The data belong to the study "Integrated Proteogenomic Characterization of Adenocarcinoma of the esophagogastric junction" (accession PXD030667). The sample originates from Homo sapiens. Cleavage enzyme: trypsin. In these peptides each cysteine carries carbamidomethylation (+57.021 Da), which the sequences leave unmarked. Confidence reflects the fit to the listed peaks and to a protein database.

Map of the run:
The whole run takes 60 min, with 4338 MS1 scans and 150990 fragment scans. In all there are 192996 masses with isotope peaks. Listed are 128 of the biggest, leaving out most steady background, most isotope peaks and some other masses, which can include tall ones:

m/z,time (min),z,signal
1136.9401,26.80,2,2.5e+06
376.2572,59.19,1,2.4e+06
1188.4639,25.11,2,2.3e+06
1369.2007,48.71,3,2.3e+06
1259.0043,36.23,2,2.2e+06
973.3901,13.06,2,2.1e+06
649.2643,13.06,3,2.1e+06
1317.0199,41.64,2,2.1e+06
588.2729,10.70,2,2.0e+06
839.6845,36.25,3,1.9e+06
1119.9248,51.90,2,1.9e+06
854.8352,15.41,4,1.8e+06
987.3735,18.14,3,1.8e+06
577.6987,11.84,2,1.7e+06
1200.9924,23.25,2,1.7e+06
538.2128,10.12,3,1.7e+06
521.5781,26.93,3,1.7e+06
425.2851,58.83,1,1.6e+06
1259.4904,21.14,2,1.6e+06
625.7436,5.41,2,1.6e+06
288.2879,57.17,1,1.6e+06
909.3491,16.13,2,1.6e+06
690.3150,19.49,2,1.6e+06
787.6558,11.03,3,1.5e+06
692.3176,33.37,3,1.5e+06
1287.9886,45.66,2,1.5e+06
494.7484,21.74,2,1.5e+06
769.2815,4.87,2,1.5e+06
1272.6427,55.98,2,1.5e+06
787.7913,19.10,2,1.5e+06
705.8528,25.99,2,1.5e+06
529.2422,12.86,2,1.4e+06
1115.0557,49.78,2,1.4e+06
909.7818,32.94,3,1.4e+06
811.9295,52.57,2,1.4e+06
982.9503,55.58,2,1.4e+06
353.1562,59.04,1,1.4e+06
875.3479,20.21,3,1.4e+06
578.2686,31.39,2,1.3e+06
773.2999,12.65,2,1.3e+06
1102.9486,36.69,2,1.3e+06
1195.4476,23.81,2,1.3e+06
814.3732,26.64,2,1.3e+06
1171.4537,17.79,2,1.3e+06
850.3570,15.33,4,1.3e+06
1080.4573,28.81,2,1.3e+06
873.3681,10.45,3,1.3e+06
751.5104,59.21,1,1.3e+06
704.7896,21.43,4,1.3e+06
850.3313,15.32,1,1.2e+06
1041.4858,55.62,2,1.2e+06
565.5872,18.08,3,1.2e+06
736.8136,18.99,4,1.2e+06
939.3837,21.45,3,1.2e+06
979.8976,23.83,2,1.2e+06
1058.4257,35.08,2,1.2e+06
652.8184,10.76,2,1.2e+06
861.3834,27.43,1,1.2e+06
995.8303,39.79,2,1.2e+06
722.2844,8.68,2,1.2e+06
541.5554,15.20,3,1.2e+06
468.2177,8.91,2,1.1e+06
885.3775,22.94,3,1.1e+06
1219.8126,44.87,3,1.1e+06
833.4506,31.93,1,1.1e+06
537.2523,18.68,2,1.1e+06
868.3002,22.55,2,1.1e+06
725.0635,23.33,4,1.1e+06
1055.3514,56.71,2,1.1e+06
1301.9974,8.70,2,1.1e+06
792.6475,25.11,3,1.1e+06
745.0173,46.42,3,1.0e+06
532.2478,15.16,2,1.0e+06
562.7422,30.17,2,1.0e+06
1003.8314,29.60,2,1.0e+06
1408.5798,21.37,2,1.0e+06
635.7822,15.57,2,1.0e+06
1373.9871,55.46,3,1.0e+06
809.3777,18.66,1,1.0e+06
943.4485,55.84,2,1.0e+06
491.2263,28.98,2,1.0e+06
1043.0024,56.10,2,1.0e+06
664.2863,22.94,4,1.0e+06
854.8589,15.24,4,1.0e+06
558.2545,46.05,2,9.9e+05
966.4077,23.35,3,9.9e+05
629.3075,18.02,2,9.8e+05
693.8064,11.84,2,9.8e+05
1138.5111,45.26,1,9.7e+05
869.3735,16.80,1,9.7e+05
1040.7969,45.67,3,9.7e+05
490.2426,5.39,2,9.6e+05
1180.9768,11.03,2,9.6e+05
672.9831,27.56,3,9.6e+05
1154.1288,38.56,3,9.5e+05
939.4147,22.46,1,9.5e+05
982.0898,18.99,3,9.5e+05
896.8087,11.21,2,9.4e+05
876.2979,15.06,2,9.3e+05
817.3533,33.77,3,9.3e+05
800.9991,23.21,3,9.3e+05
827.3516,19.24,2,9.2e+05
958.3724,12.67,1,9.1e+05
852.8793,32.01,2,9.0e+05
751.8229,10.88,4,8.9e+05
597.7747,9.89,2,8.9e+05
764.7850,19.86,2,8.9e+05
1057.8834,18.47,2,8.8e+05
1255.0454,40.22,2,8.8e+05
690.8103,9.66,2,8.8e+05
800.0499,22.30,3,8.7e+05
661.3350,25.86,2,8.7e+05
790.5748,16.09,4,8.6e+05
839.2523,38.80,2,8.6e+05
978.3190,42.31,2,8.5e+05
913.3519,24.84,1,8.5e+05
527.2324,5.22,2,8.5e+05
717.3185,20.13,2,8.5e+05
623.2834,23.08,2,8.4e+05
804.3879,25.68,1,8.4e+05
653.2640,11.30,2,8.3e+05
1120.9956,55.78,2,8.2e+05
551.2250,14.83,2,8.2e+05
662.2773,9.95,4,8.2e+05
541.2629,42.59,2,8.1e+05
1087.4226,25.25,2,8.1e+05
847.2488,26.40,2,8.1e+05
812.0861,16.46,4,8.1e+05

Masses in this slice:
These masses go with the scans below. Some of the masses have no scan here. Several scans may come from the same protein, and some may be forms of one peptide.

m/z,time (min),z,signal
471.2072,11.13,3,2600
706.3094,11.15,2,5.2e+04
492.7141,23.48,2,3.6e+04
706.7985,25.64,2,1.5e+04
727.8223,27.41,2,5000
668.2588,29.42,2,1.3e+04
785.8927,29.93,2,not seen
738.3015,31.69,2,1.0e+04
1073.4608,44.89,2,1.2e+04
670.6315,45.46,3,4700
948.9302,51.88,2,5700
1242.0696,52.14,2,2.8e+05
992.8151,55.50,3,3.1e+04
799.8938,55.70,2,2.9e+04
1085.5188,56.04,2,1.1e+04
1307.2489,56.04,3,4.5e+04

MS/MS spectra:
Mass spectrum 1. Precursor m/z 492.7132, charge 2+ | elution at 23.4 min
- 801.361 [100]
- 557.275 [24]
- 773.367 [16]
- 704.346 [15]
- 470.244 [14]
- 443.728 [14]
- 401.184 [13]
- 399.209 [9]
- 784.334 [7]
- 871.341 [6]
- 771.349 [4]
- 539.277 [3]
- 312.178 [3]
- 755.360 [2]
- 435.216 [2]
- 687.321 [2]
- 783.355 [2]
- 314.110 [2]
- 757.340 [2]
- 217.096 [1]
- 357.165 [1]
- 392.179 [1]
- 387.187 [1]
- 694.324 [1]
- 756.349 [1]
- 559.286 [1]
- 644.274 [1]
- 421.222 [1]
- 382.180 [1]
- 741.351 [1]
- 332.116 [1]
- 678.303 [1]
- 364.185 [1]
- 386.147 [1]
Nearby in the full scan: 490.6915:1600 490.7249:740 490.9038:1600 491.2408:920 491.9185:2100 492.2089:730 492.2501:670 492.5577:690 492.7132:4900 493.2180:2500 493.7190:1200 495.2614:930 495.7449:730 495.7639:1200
Putative peptide: IS[Phospho]FSASHR, probability 99%
Source protein: 6-pyruvoyl tetrahydrobiopterin synthase (PTS, Q03393)
Interpreted peaks:
312.178	y2
382.180	y3-NH3
387.187	y7-H3PO4++
399.209	y3
443.728	prec-H3PO4++
470.244	y4
557.275	y5
687.321	y6-NH3
704.346	y6
773.367	y7-H3PO4
871.341	y7

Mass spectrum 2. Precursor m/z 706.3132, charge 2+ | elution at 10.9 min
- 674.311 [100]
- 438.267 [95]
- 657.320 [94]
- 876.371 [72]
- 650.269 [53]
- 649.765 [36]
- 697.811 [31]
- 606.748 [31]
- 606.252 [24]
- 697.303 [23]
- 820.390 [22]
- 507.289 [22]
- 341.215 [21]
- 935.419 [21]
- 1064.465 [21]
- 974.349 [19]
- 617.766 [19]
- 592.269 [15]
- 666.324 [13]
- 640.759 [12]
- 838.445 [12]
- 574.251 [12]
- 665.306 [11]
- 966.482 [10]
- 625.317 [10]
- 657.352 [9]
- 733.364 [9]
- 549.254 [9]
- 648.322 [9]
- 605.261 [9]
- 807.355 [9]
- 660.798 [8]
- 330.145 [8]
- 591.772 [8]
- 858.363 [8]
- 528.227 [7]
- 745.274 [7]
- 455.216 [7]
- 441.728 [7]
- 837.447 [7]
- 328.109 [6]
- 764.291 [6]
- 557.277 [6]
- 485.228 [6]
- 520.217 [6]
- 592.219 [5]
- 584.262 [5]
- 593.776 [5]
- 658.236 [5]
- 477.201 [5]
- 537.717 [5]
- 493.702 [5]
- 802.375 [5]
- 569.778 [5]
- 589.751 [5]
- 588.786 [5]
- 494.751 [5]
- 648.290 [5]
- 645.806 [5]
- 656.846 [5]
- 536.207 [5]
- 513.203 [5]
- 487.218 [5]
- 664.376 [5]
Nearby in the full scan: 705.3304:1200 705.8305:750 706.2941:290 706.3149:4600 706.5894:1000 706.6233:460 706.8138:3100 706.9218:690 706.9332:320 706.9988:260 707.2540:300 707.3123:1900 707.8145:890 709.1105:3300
Putative peptide: LSM[Oxidation]EDSKS[Phospho]PPPK, probability 99%
Source protein: Regulation of nuclear pre-mRNA domain-containing protein 1B (RPRD1B, Q9NQG5)
Interpreted peaks:
330.145	b3-H2O
341.215	y3
438.267	y4
477.201	b4
487.218	b9-H3PO4++
507.289	y5-H3PO4
528.227	b5-CH4SO
536.207	b9++
557.277	y10-H3PO4++
574.251	y10-CH4SO++
584.262	b11-H3PO4++
592.219	b5
605.261	y5
606.252	y10++
606.748	y10++ 13C
617.766	y11-CH4SO++
640.759	y11-H2O++
649.765	y11++
650.269	y11++ 13C
657.320	prec-H3PO4++
674.311	prec-CH4SO++
697.303	prec-H2O++
697.811	prec-NH3++
733.364	y6
802.375	y7-H2O
807.355	b7
820.390	y7
837.447	y8-H3PO4
876.371	b8-H3PO4
935.419	y8
966.482	y9-H3PO4
974.349	b8
1064.465	y9

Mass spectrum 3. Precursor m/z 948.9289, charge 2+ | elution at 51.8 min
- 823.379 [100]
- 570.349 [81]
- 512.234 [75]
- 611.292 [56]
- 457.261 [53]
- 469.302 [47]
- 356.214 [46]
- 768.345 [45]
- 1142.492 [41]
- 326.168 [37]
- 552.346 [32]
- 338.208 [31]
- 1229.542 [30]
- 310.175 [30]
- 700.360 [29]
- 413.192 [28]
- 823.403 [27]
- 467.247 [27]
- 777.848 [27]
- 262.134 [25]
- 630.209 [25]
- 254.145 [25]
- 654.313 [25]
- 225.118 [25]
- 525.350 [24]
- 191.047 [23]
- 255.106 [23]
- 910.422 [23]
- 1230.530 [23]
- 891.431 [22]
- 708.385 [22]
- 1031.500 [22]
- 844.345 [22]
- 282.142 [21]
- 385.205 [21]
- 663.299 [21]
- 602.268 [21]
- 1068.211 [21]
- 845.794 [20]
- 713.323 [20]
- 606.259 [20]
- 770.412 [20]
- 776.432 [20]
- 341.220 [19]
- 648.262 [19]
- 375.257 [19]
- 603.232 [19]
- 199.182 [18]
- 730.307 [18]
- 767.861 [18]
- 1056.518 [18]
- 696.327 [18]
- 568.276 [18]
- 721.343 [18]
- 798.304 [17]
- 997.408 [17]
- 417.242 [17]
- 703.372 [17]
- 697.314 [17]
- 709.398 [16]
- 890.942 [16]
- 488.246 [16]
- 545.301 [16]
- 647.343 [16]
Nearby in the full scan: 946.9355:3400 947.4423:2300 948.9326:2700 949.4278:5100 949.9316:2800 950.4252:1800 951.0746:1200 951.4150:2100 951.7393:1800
Putative peptide: LLELTSS[Phospho]YSPDVSDYK, probability 65% or LLELTSSYS[Phospho]PDVSDYK, probability 20% or LLELTS[Phospho]SYSPDVSDYK, probability 10%
The site of the modification is ambiguous.
Source protein: Coilin (COIL, P38432)
Interpreted peaks (first sequence):
199.182	a2
310.175	y2
338.208	b3-H2O
356.214	b3
457.261	int LELT
469.302	b4
512.234	y4
570.349	b5
823.379	y7
910.422	y8
1142.492	y10-H3PO4
1229.542	y11-H3PO4

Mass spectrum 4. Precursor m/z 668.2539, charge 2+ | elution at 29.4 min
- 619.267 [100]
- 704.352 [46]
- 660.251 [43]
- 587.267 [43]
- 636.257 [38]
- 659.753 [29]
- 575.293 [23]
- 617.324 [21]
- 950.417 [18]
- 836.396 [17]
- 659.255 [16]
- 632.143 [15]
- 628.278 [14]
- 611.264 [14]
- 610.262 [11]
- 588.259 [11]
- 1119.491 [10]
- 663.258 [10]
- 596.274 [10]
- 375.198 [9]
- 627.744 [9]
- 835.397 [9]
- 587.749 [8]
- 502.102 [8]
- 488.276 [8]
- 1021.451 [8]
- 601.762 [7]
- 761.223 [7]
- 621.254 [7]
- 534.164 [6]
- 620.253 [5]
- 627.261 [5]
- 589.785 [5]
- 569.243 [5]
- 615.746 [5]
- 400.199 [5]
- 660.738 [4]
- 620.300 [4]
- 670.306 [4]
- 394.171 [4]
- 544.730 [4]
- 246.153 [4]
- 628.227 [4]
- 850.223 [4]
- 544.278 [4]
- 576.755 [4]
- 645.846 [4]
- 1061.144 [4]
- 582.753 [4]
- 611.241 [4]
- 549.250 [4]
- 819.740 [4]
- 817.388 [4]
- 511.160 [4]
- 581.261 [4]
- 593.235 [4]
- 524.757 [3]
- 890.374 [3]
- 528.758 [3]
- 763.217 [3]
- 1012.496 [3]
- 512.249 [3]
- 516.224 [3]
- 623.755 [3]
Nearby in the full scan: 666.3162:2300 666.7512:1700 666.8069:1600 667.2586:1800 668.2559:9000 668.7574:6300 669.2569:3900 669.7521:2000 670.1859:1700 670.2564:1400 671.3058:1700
Putative peptide: M[Oxidation]S[Phospho]ADMSEIEAR, probability 99%
Source protein: Mitogen-activated protein kinase kinase kinase 7 (MAP3K7, O43318)
Interpreted peaks:
246.153	y2
375.198	y3
488.276	y4
534.164	b5-H3PO4
617.324	y5
619.267	prec-H3PO4++
632.143	b5
659.255	prec-H2O++
704.352	y6
817.388	y7-H2O
835.397	y7
950.417	y8
1021.451	y9

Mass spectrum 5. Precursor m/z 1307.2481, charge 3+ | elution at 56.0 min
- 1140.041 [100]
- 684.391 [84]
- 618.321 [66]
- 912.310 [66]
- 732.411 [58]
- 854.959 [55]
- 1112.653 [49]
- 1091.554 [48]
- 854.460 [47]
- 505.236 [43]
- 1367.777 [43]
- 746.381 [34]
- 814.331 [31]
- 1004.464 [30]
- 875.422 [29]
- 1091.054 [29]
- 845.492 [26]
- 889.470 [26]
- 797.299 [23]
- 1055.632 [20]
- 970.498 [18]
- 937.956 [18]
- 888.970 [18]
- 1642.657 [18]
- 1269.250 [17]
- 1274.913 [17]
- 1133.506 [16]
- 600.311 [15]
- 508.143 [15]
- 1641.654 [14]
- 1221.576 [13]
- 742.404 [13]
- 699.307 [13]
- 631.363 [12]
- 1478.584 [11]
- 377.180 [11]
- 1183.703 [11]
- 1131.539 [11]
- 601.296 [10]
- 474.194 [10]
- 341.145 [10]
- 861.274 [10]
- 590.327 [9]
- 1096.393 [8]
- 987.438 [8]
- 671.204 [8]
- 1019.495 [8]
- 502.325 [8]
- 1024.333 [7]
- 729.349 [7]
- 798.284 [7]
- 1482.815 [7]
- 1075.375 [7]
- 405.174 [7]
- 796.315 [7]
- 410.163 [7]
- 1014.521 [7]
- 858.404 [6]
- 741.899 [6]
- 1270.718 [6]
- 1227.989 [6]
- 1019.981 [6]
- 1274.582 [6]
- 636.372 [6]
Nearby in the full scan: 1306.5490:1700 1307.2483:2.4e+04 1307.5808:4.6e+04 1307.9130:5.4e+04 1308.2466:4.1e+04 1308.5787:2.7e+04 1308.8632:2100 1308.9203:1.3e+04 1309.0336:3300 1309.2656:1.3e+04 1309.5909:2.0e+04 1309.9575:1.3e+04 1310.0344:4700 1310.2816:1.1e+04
Putative peptide: TFQQIQEEEDDDYPGSYS[Phospho]PQDPSAGPLLTEELIK, probability 99%
Source protein: Regulation of nuclear pre-mRNA domain-containing protein 1B (RPRD1B, Q9NQG5)
Interpreted peaks:
341.145	int PQD
377.180	b3
405.174	int YPGS
502.325	y4
505.236	b4
508.143	int S[Phospho]PQD
590.327	a5
600.311	b5-H2O
601.296	b5-NH3
618.321	b5
631.363	y5
684.391	y13++
729.349	b6-NH3
732.411	y6
741.899	y14++
746.381	b6
845.492	y7
854.460	y16++
854.959	y16++ 13C
858.404	b7-NH3
875.422	b7
888.970	y17-H3PO4++
889.470	y17-H3PO4++ 13C
937.956	y17++
970.498	y18-H3PO4++
987.438	b8-NH3
1004.464	b8
1019.495	y18++
1055.632	y9
1091.054	y21-H3PO4++
1091.554	y21-H3PO4++ 13C
1112.653	y10
1131.539	y21-NH3++
1133.506	b9
1140.041	y21++
1221.576	y22++
1270.718	y12
1274.582	prec-H3PO4+++
1274.913	prec-H3PO4+++ 13C
1367.777	y13
1478.584	b12
1482.815	y14
1641.654	b13
1642.657	b13 13C

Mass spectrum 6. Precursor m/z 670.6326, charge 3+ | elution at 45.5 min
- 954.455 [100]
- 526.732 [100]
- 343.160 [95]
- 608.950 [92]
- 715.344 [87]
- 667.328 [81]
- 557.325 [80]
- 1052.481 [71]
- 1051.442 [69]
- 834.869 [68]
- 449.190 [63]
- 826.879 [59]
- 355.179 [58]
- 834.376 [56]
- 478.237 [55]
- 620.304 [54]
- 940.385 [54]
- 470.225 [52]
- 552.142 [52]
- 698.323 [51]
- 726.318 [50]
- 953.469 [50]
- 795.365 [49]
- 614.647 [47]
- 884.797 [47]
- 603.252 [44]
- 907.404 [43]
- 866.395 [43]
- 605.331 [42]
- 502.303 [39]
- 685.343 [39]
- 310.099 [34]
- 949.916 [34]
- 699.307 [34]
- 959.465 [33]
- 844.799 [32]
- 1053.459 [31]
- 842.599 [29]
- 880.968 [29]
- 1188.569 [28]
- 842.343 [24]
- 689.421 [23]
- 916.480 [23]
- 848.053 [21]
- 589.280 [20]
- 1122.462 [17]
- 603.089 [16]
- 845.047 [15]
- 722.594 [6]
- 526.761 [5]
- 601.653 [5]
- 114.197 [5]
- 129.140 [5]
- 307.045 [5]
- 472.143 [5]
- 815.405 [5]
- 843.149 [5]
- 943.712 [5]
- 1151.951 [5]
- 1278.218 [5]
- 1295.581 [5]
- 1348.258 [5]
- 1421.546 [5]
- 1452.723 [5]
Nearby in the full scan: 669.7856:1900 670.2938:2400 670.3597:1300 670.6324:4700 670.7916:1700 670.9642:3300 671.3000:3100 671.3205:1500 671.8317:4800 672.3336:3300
Putative peptide: LNDPFQPFPGNDS[Phospho]PKEK, probability 90%
Source protein: Epidermal growth factor receptor substrate 15 (EPS15, P42566)
Interpreted peaks:
343.160	b3
449.190	y7++
685.343	y6-H3PO4
698.323	b6-NH3
715.344	b6
795.365	b7-NH3
834.376	y14++
940.385	y16-NH3++
953.469	y9-H3PO4
959.465	b8
1051.442	y9
1295.581	y11

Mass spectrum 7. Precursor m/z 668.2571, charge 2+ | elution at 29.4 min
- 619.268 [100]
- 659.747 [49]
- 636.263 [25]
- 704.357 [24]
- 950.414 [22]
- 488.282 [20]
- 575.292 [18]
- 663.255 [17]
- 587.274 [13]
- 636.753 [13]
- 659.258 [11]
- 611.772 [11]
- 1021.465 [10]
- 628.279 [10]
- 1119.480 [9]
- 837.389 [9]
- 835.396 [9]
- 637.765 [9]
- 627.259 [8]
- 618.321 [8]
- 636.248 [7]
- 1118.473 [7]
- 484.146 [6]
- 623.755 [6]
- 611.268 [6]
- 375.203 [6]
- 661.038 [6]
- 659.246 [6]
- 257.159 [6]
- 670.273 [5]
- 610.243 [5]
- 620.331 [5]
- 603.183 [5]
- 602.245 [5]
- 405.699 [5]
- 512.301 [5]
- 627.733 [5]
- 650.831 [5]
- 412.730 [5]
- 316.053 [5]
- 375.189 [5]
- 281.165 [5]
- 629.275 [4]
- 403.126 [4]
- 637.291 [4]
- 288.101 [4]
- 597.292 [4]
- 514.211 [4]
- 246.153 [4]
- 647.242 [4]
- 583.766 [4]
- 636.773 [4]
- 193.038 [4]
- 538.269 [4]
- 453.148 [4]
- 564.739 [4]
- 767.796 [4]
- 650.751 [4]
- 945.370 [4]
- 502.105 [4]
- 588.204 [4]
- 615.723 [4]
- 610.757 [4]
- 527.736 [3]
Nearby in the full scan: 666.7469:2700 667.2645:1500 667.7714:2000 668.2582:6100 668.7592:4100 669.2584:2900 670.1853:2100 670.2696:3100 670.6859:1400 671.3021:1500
The same precursor as scan 4 and at about the same time. Shared peaks include scan 4's y2, y3, y4, y6, y7, y8 and y9.
Putative peptide: M[Oxidation]S[Phospho]ADMSEIEAR, probability 99%
Source protein: Mitogen-activated protein kinase kinase kinase 7 (MAP3K7, O43318)
Interpreted peaks:
246.153	y2
288.101	b3-H3PO4
375.203	y3
403.126	b4-H3PO4
488.282	y4
619.268	prec-H3PO4++
636.248	prec-CH4SO++
659.246	prec-H2O++
659.747	prec-NH3++
704.357	y6
835.396	y7
950.414	y8
1021.465	y9

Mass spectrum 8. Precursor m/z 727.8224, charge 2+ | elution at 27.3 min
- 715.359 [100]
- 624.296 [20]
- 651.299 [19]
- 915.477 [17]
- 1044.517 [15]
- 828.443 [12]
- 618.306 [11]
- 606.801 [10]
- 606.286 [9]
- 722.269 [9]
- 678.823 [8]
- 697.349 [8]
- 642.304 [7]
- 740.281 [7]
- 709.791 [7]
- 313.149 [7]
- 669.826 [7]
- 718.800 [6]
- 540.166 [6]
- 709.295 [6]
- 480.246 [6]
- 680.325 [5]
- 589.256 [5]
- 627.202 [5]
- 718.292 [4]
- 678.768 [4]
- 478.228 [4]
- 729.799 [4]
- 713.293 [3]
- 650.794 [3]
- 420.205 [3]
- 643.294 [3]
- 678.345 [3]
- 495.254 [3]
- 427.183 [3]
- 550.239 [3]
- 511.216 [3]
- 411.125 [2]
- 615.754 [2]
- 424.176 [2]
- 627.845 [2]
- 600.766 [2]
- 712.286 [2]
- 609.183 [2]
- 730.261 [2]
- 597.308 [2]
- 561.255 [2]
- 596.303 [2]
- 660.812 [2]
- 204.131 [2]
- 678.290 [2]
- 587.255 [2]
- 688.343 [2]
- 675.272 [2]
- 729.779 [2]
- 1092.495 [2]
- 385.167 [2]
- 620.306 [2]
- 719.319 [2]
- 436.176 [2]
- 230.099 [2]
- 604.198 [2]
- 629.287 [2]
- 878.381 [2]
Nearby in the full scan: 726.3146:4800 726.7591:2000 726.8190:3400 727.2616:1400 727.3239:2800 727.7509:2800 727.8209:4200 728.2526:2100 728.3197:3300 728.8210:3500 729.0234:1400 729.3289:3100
Putative peptide: GSS[Phospho]VESLPPTSEGK, probability 75% or GS[Phospho]SVESLPPTSEGK, probability 25%
The site of the modification is ambiguous.
Source protein: Mitogen-activated protein kinase kinase kinase 7 (MAP3K7, O43318)
Interpreted peaks (first sequence):
204.131	y2
313.149	b4-H3PO4
411.125	b4
420.205	y4
540.166	b5
606.801	y12-H3PO4++
609.183	b6-H2O
618.306	y6
627.202	b6
642.304	b7-H3PO4
678.823	prec-H3PO4++
697.349	y7-H2O
712.286	a7
715.359	y7
722.269	b7-H2O
740.281	b7
828.443	y8
915.477	y9
1044.517	y10

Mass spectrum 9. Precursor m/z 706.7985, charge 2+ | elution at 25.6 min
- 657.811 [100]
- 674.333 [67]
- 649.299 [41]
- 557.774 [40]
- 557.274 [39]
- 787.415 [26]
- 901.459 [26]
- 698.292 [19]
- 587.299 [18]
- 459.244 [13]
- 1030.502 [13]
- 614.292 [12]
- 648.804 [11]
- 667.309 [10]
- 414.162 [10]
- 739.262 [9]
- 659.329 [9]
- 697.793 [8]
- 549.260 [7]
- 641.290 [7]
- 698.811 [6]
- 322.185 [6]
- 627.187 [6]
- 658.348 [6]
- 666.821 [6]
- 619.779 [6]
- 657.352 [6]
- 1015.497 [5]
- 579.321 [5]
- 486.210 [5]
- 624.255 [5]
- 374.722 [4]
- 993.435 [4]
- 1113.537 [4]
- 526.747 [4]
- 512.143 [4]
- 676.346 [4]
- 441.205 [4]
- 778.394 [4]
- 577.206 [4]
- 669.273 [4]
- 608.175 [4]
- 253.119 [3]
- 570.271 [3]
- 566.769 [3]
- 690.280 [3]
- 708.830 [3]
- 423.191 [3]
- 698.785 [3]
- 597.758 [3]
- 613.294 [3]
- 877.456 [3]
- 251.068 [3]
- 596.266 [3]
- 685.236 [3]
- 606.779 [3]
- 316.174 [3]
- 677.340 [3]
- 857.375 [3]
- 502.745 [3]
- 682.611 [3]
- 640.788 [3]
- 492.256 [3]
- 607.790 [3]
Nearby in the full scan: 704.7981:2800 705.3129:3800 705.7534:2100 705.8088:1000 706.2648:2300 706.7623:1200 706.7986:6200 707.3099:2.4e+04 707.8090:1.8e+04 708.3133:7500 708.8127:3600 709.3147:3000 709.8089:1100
Putative peptide: SNT[Phospho]ENLSQHFR, probability 98%
Source protein: LIM domain and actin-binding protein 1 (LIMA1, Q9UHB6)
Interpreted peaks:
322.185	y2
414.162	b4-H3PO4
459.244	y3
557.274	y9-H3PO4++
557.774	y9-H3PO4++ 13C
570.271	y4-NH3
587.299	y4
614.292	y10-H3PO4++
641.290	b6-H3PO4
657.811	prec-H3PO4++
674.333	y5
697.793	prec-H2O++
739.262	b6
787.415	y6
901.459	y7
993.435	b9-H3PO4
1030.502	y8
1113.537	y9-H3PO4

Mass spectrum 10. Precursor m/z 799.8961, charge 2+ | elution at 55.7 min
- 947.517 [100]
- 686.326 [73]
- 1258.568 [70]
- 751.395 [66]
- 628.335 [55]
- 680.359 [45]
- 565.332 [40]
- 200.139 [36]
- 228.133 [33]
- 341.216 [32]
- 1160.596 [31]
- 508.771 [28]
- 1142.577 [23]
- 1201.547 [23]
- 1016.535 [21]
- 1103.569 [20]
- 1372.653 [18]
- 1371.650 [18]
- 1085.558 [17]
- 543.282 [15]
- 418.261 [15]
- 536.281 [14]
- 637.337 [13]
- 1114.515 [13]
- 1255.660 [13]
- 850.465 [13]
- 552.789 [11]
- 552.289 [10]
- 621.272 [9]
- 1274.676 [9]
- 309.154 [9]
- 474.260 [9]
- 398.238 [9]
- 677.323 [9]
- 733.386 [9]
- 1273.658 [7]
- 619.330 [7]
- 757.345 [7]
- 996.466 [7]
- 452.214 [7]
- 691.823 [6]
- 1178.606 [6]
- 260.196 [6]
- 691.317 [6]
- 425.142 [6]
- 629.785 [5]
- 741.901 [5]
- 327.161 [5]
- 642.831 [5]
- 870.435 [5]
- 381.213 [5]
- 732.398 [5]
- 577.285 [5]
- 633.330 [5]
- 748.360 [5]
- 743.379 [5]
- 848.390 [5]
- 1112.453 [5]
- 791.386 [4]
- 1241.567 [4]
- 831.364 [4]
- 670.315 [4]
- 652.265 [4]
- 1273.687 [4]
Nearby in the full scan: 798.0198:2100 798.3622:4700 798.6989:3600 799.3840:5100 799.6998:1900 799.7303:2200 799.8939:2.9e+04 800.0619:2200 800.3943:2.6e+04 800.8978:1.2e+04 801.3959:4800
Putative peptide: NIIGSS[Phospho]PVADFSAIK, probability 99%
Source protein: Epidermal growth factor receptor substrate 15 (EPS15, P42566)
Interpreted peaks:
200.139	a2
228.133	b2
260.196	y2
341.216	b3
381.213	b4-NH3
398.238	b4
418.261	y4
425.142	int IGSS[Phospho]
474.260	y9++
508.771	y10-H3PO4++
552.289	y11-H3PO4++
552.789	y11-H3PO4++ 13C
565.332	y5
621.272	y12-NH3++
629.785	y12++
637.337	y13-H3PO4++
652.265	b6
677.323	y13-H2O++
680.359	y6
686.326	y13++
733.386	y7-H2O
751.395	y7
791.386	prec-NH3++
831.364	b8-NH3
848.390	b8
850.465	y8
947.517	y9
1016.535	y10-H3PO4
1103.569	y11-H3PO4
1114.515	y10
1160.596	y12-H3PO4
1201.547	y11
1258.568	y12
1273.687	y13-H3PO4
1371.650	y13
1372.653	y13 13C

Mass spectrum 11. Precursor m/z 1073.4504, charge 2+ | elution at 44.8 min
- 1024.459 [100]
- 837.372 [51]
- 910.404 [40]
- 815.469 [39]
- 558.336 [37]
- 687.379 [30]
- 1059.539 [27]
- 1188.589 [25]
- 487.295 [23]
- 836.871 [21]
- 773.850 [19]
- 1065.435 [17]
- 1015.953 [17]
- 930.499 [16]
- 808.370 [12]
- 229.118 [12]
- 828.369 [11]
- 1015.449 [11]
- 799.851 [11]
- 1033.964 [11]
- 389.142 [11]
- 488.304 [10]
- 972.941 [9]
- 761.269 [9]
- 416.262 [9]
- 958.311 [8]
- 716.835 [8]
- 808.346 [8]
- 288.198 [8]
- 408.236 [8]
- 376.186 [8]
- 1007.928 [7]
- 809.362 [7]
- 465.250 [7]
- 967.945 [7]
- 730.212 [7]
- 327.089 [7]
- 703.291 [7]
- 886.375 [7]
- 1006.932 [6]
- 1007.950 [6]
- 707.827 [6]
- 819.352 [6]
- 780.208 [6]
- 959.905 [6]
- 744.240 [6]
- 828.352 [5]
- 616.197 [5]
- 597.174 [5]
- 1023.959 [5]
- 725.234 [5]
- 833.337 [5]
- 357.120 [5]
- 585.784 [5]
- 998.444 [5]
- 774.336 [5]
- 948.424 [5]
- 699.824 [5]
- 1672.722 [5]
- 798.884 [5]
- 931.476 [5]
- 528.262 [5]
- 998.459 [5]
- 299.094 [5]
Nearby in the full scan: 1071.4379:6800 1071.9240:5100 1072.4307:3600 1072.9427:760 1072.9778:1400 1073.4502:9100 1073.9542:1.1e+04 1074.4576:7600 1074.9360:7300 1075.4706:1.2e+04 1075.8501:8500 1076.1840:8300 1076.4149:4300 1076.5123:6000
Putative peptide: KRAFQLEEGEET[Phospho]EPDCK, probability 60%
Source protein: Coilin (COIL, P38432), if the peptide is right
Interpreted peaks:
958.311	y7
1024.459	prec-H3PO4++
1059.539	b9
1188.589	b10

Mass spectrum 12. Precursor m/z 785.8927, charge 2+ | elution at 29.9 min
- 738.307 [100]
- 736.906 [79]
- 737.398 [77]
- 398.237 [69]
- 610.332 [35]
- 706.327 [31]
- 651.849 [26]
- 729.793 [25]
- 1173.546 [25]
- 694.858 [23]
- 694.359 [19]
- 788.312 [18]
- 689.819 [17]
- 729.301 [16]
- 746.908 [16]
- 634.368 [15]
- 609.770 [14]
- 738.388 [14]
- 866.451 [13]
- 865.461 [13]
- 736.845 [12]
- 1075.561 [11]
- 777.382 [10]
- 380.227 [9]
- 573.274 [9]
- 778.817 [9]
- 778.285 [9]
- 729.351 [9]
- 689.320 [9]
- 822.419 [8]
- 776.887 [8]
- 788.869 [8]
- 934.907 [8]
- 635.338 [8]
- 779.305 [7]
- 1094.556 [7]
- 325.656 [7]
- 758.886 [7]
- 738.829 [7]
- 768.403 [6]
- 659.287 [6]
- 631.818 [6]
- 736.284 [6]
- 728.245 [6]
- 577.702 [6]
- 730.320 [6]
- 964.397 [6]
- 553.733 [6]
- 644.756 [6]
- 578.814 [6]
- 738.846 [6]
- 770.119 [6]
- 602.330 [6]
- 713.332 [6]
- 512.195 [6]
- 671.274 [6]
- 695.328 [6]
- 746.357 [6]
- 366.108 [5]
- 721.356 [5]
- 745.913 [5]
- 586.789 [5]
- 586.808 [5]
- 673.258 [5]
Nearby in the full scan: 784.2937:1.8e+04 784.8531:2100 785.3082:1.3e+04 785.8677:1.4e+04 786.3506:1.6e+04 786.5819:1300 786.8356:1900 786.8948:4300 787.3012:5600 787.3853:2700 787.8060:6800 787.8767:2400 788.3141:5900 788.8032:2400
Putative peptide: IGT[Phospho]PTRPCPLPPGK, probability 98%
Source protein: Epidermal growth factor receptor substrate 15 (EPS15, P42566)
Interpreted peaks:
380.227	y4-H2O
398.237	y4
586.808	b11-H3PO4++
610.332	y11++
635.338	b12-H3PO4++
651.849	y12-H3PO4++
706.327	b6
729.351	y13++
736.906	prec-H3PO4++
768.403	y7
776.887	prec-H2O++
777.382	prec-NH3++
865.461	y8
1075.561	b10-H3PO4
1173.546	b10

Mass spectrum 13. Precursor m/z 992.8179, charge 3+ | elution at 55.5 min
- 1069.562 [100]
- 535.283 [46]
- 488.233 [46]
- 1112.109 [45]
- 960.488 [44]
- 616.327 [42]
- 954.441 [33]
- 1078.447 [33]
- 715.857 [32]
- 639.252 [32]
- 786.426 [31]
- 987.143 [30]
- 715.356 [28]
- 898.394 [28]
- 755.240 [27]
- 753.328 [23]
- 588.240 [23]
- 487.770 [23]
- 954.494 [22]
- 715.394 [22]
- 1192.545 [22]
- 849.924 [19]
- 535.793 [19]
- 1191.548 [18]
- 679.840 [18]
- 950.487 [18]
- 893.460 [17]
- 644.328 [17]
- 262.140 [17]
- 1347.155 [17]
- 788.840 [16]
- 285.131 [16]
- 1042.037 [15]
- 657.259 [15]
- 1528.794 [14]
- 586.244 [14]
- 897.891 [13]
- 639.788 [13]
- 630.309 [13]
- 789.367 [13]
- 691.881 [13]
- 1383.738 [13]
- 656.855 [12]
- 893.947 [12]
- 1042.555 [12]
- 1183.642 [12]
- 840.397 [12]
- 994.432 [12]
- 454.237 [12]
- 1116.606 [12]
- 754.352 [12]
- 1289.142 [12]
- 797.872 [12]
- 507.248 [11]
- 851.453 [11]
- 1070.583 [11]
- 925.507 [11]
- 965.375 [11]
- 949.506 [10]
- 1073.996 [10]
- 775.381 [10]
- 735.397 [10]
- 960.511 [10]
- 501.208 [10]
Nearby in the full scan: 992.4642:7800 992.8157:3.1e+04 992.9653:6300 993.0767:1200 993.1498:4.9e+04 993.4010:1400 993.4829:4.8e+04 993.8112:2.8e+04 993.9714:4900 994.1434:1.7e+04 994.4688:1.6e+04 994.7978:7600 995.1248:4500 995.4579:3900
Putative peptide: FHDTSS[Phospho]PLLISGTSAAELPWAVKPEDK, probability 95%
Source protein: Epidermal growth factor receptor substrate 15 (EPS15, P42566)
Interpreted peaks:
262.140	y2
285.131	b2
488.233	y4
501.208	b4
535.283	y9++
588.240	b5
616.327	y5
639.788	b11++
657.259	b6-H3PO4
691.881	y12++
715.394	y6
753.328	b14-H2O++
755.240	b6
786.426	y7
797.872	b15++
849.924	y16++
893.460	y17++
897.891	b17++
898.394	b17++ 13C
954.441	b18++
954.494	y8-H2O
965.375	b8
987.143	prec-NH3+++
1069.562	y9
1078.447	b9
1191.548	b10
1192.545	b10 13C
1289.142	y24++

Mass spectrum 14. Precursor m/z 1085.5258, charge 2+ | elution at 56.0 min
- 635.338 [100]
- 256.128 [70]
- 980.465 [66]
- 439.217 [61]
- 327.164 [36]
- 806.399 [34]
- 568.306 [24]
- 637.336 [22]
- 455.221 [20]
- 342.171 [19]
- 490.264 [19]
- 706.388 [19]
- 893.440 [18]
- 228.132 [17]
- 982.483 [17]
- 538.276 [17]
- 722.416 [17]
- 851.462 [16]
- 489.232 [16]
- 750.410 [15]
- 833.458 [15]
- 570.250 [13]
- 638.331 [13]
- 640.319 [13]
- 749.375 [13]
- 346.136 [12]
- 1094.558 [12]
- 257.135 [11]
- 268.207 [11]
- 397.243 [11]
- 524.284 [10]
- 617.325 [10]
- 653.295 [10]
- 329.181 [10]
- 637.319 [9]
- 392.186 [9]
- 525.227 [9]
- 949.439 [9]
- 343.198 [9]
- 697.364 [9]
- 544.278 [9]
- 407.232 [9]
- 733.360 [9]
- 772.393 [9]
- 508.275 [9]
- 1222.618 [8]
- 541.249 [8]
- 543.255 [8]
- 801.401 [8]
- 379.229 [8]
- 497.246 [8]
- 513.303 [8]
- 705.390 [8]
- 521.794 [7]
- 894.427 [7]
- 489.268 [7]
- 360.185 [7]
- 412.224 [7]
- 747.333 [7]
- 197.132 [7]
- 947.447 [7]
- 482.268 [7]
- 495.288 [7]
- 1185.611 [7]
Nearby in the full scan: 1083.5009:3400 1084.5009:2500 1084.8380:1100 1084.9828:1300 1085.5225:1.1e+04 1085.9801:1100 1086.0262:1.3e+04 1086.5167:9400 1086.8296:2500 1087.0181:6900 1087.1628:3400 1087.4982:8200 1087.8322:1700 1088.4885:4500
Putative peptide: [Acetyl]-AAAAQLS[Phospho]LTQLSSGNPVYEK, probability 90% or [Acetyl]-AAAAQLSLT[Phospho]QLSSGNPVYEK, probability 5%
The site of the modification is ambiguous.
Source protein: Epidermal growth factor receptor substrate 15 (EPS15, P42566)
Interpreted peaks (first sequence):
228.132	a3
256.128	b3
327.164	b4
329.181	int QLS
343.198	int LTQ
346.136	int SSGN
439.217	y3
455.221	b5
489.232	int PVYE
538.276	y4
568.306	b6
617.325	y5-H2O
635.338	y5
637.336	b7-H3PO4
749.375	y6
750.410	b8-H3PO4
806.399	y7
851.462	b9-H3PO4
893.440	y8
949.439	b9
980.465	y9

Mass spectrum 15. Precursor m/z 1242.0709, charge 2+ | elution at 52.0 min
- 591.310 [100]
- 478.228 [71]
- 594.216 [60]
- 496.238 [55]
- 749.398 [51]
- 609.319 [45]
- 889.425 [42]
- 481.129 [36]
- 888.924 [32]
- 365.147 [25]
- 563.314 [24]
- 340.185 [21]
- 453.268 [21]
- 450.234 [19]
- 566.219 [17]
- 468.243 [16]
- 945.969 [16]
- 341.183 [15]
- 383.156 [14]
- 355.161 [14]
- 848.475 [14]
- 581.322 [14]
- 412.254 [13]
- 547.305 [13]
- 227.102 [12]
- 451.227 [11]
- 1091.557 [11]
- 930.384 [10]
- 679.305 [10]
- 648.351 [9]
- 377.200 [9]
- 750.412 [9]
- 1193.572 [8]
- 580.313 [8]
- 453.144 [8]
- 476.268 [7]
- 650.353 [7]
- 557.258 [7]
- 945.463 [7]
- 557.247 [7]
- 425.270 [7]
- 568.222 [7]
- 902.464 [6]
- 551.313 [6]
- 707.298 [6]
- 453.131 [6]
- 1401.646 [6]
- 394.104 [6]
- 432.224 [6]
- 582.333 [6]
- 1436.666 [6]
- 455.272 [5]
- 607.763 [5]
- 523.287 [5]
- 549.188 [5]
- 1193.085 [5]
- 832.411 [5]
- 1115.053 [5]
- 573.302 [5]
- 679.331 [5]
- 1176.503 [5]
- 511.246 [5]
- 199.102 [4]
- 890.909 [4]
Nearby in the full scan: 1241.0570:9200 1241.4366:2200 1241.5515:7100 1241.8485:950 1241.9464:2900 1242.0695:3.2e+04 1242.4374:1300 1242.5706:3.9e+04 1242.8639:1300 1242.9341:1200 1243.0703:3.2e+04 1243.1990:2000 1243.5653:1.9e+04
Putative peptide: S[Phospho]SPELLPSGVTDENEVTTAVTEK, probability 50% or SS[Phospho]PELLPSGVTDENEVTTAVTEK, probability 45%
The site of the modification is ambiguous.
Source protein: Epidermal growth factor receptor substrate 15 (EPS15, P42566)
Interpreted peaks (first sequence):
340.185	int PEL
341.183	int PSGV
377.200	y3
383.156	b4-H3PO4
453.268	int PELL
476.268	y4
481.129	b4
496.238	b5-H3PO4
547.305	y5
566.219	a5
594.216	b5
609.319	b6-H3PO4
648.351	y6
679.305	a6
707.298	b6
749.398	y7
848.475	y8
888.924	y17++
889.425	y17++ 13C
930.384	b9-H2O
945.463	y18++
945.969	y18++ 13C
1091.557	y10
1115.053	y21++
1193.085	prec-H3PO4++
1436.666	y13

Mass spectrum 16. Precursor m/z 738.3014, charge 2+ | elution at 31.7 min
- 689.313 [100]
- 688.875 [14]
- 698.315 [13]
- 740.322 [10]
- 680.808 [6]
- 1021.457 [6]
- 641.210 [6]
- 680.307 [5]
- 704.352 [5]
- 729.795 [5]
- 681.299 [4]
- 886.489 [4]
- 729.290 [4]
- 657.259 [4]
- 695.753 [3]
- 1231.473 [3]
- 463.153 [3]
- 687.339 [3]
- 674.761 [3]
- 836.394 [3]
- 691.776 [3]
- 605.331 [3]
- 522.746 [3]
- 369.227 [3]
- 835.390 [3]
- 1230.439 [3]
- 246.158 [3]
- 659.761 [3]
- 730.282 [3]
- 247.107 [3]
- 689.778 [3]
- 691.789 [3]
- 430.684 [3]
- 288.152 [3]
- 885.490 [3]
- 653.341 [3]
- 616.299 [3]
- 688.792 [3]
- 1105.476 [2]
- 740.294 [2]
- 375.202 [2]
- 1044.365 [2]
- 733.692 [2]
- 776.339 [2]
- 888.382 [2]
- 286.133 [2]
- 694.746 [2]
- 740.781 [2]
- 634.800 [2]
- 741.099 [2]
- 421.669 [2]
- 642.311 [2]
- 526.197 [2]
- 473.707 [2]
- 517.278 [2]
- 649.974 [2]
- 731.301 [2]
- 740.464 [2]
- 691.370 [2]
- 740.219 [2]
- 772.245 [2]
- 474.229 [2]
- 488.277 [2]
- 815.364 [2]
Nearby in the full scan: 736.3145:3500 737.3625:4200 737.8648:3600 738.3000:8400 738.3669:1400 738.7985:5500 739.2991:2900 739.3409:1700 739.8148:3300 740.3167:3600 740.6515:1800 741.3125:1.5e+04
Against scan 7, the neutral mass is about 140.09 Da heavier. Shared peaks include that scan's y2, y3, y4, y6, y7 and y9.
Putative peptide: RMS[Phospho]ADMSEIEAR, probability 99%
Source protein: Mitogen-activated protein kinase kinase kinase 7 (MAP3K7, O43318)
Interpreted peaks:
246.158	y2
288.152	b2
375.202	y3
488.277	y4
641.210	b5
687.339	y6-NH3
689.313	prec-H3PO4++
704.352	y6
729.290	prec-H2O++
729.795	prec-NH3++
772.245	b6
835.390	y7
836.394	y7 13C
1021.457	y9
1230.439	b10

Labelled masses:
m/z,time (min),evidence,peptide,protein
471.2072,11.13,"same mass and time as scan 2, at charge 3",LSM[Oxidation]EDSKS[Phospho]PPPK,RPRD1B
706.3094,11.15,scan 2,LSM[Oxidation]EDSKS[Phospho]PPPK,RPRD1B
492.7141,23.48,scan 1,IS[Phospho]FSASHR,PTS
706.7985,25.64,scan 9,SNT[Phospho]ENLSQHFR,LIMA1
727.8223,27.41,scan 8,GSS[Phospho]VESLPPTSEGK (site uncertain),MAP3K7
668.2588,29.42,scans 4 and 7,M[Oxidation]S[Phospho]ADMSEIEAR,MAP3K7
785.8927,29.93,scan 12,IGT[Phospho]PTRPCPLPPGK,EPS15
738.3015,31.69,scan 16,RMS[Phospho]ADMSEIEAR,MAP3K7
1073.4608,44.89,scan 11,KRAFQLEEGEET[Phospho]EPDCK (uncertain),"COIL, if the peptide is right"
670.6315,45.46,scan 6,LNDPFQPFPGNDS[Phospho]PKEK,EPS15
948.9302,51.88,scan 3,LLELTSS[Phospho]YSPDVSDYK (site uncertain),COIL
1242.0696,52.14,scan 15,S[Phospho]SPELLPSGVTDENEVTTAVTEK (site uncertain),EPS15
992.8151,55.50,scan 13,FHDTSS[Phospho]PLLISGTSAAELPWAVKPEDK,EPS15
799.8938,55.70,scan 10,NIIGSS[Phospho]PVADFSAIK,EPS15
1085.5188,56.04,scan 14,[Acetyl]-AAAAQLS[Phospho]LTQLSSGNPVYEK (site uncertain),EPS15
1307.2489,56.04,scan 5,TFQQIQEEEDDDYPGSYS[Phospho]PQDPSAGPLLTEELIK,RPRD1B

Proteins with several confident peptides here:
- Scans 2 and 5: 2 peptides of Regulation of nuclear pre-mRNA domain-containing protein 1B (RPRD1B, Q9NQG5). These scans cover residues 127-138 and 149-182 of its 326 residues.
- Scans 4, 7, 8 and 16: 3 peptides of Mitogen-activated protein kinase kinase kinase 7 (MAP3K7, O43318). These scans cover residues 373-398 of its 606 residues.
- Scans 6, 10, 12, 13, 14 and 15: 6 peptides of Epidermal growth factor receptor substrate 15 (EPS15, P42566). These scans cover residues 2-21, 103-129, 319-333, 562-584, 775-788 and 802-818 of its 896 residues.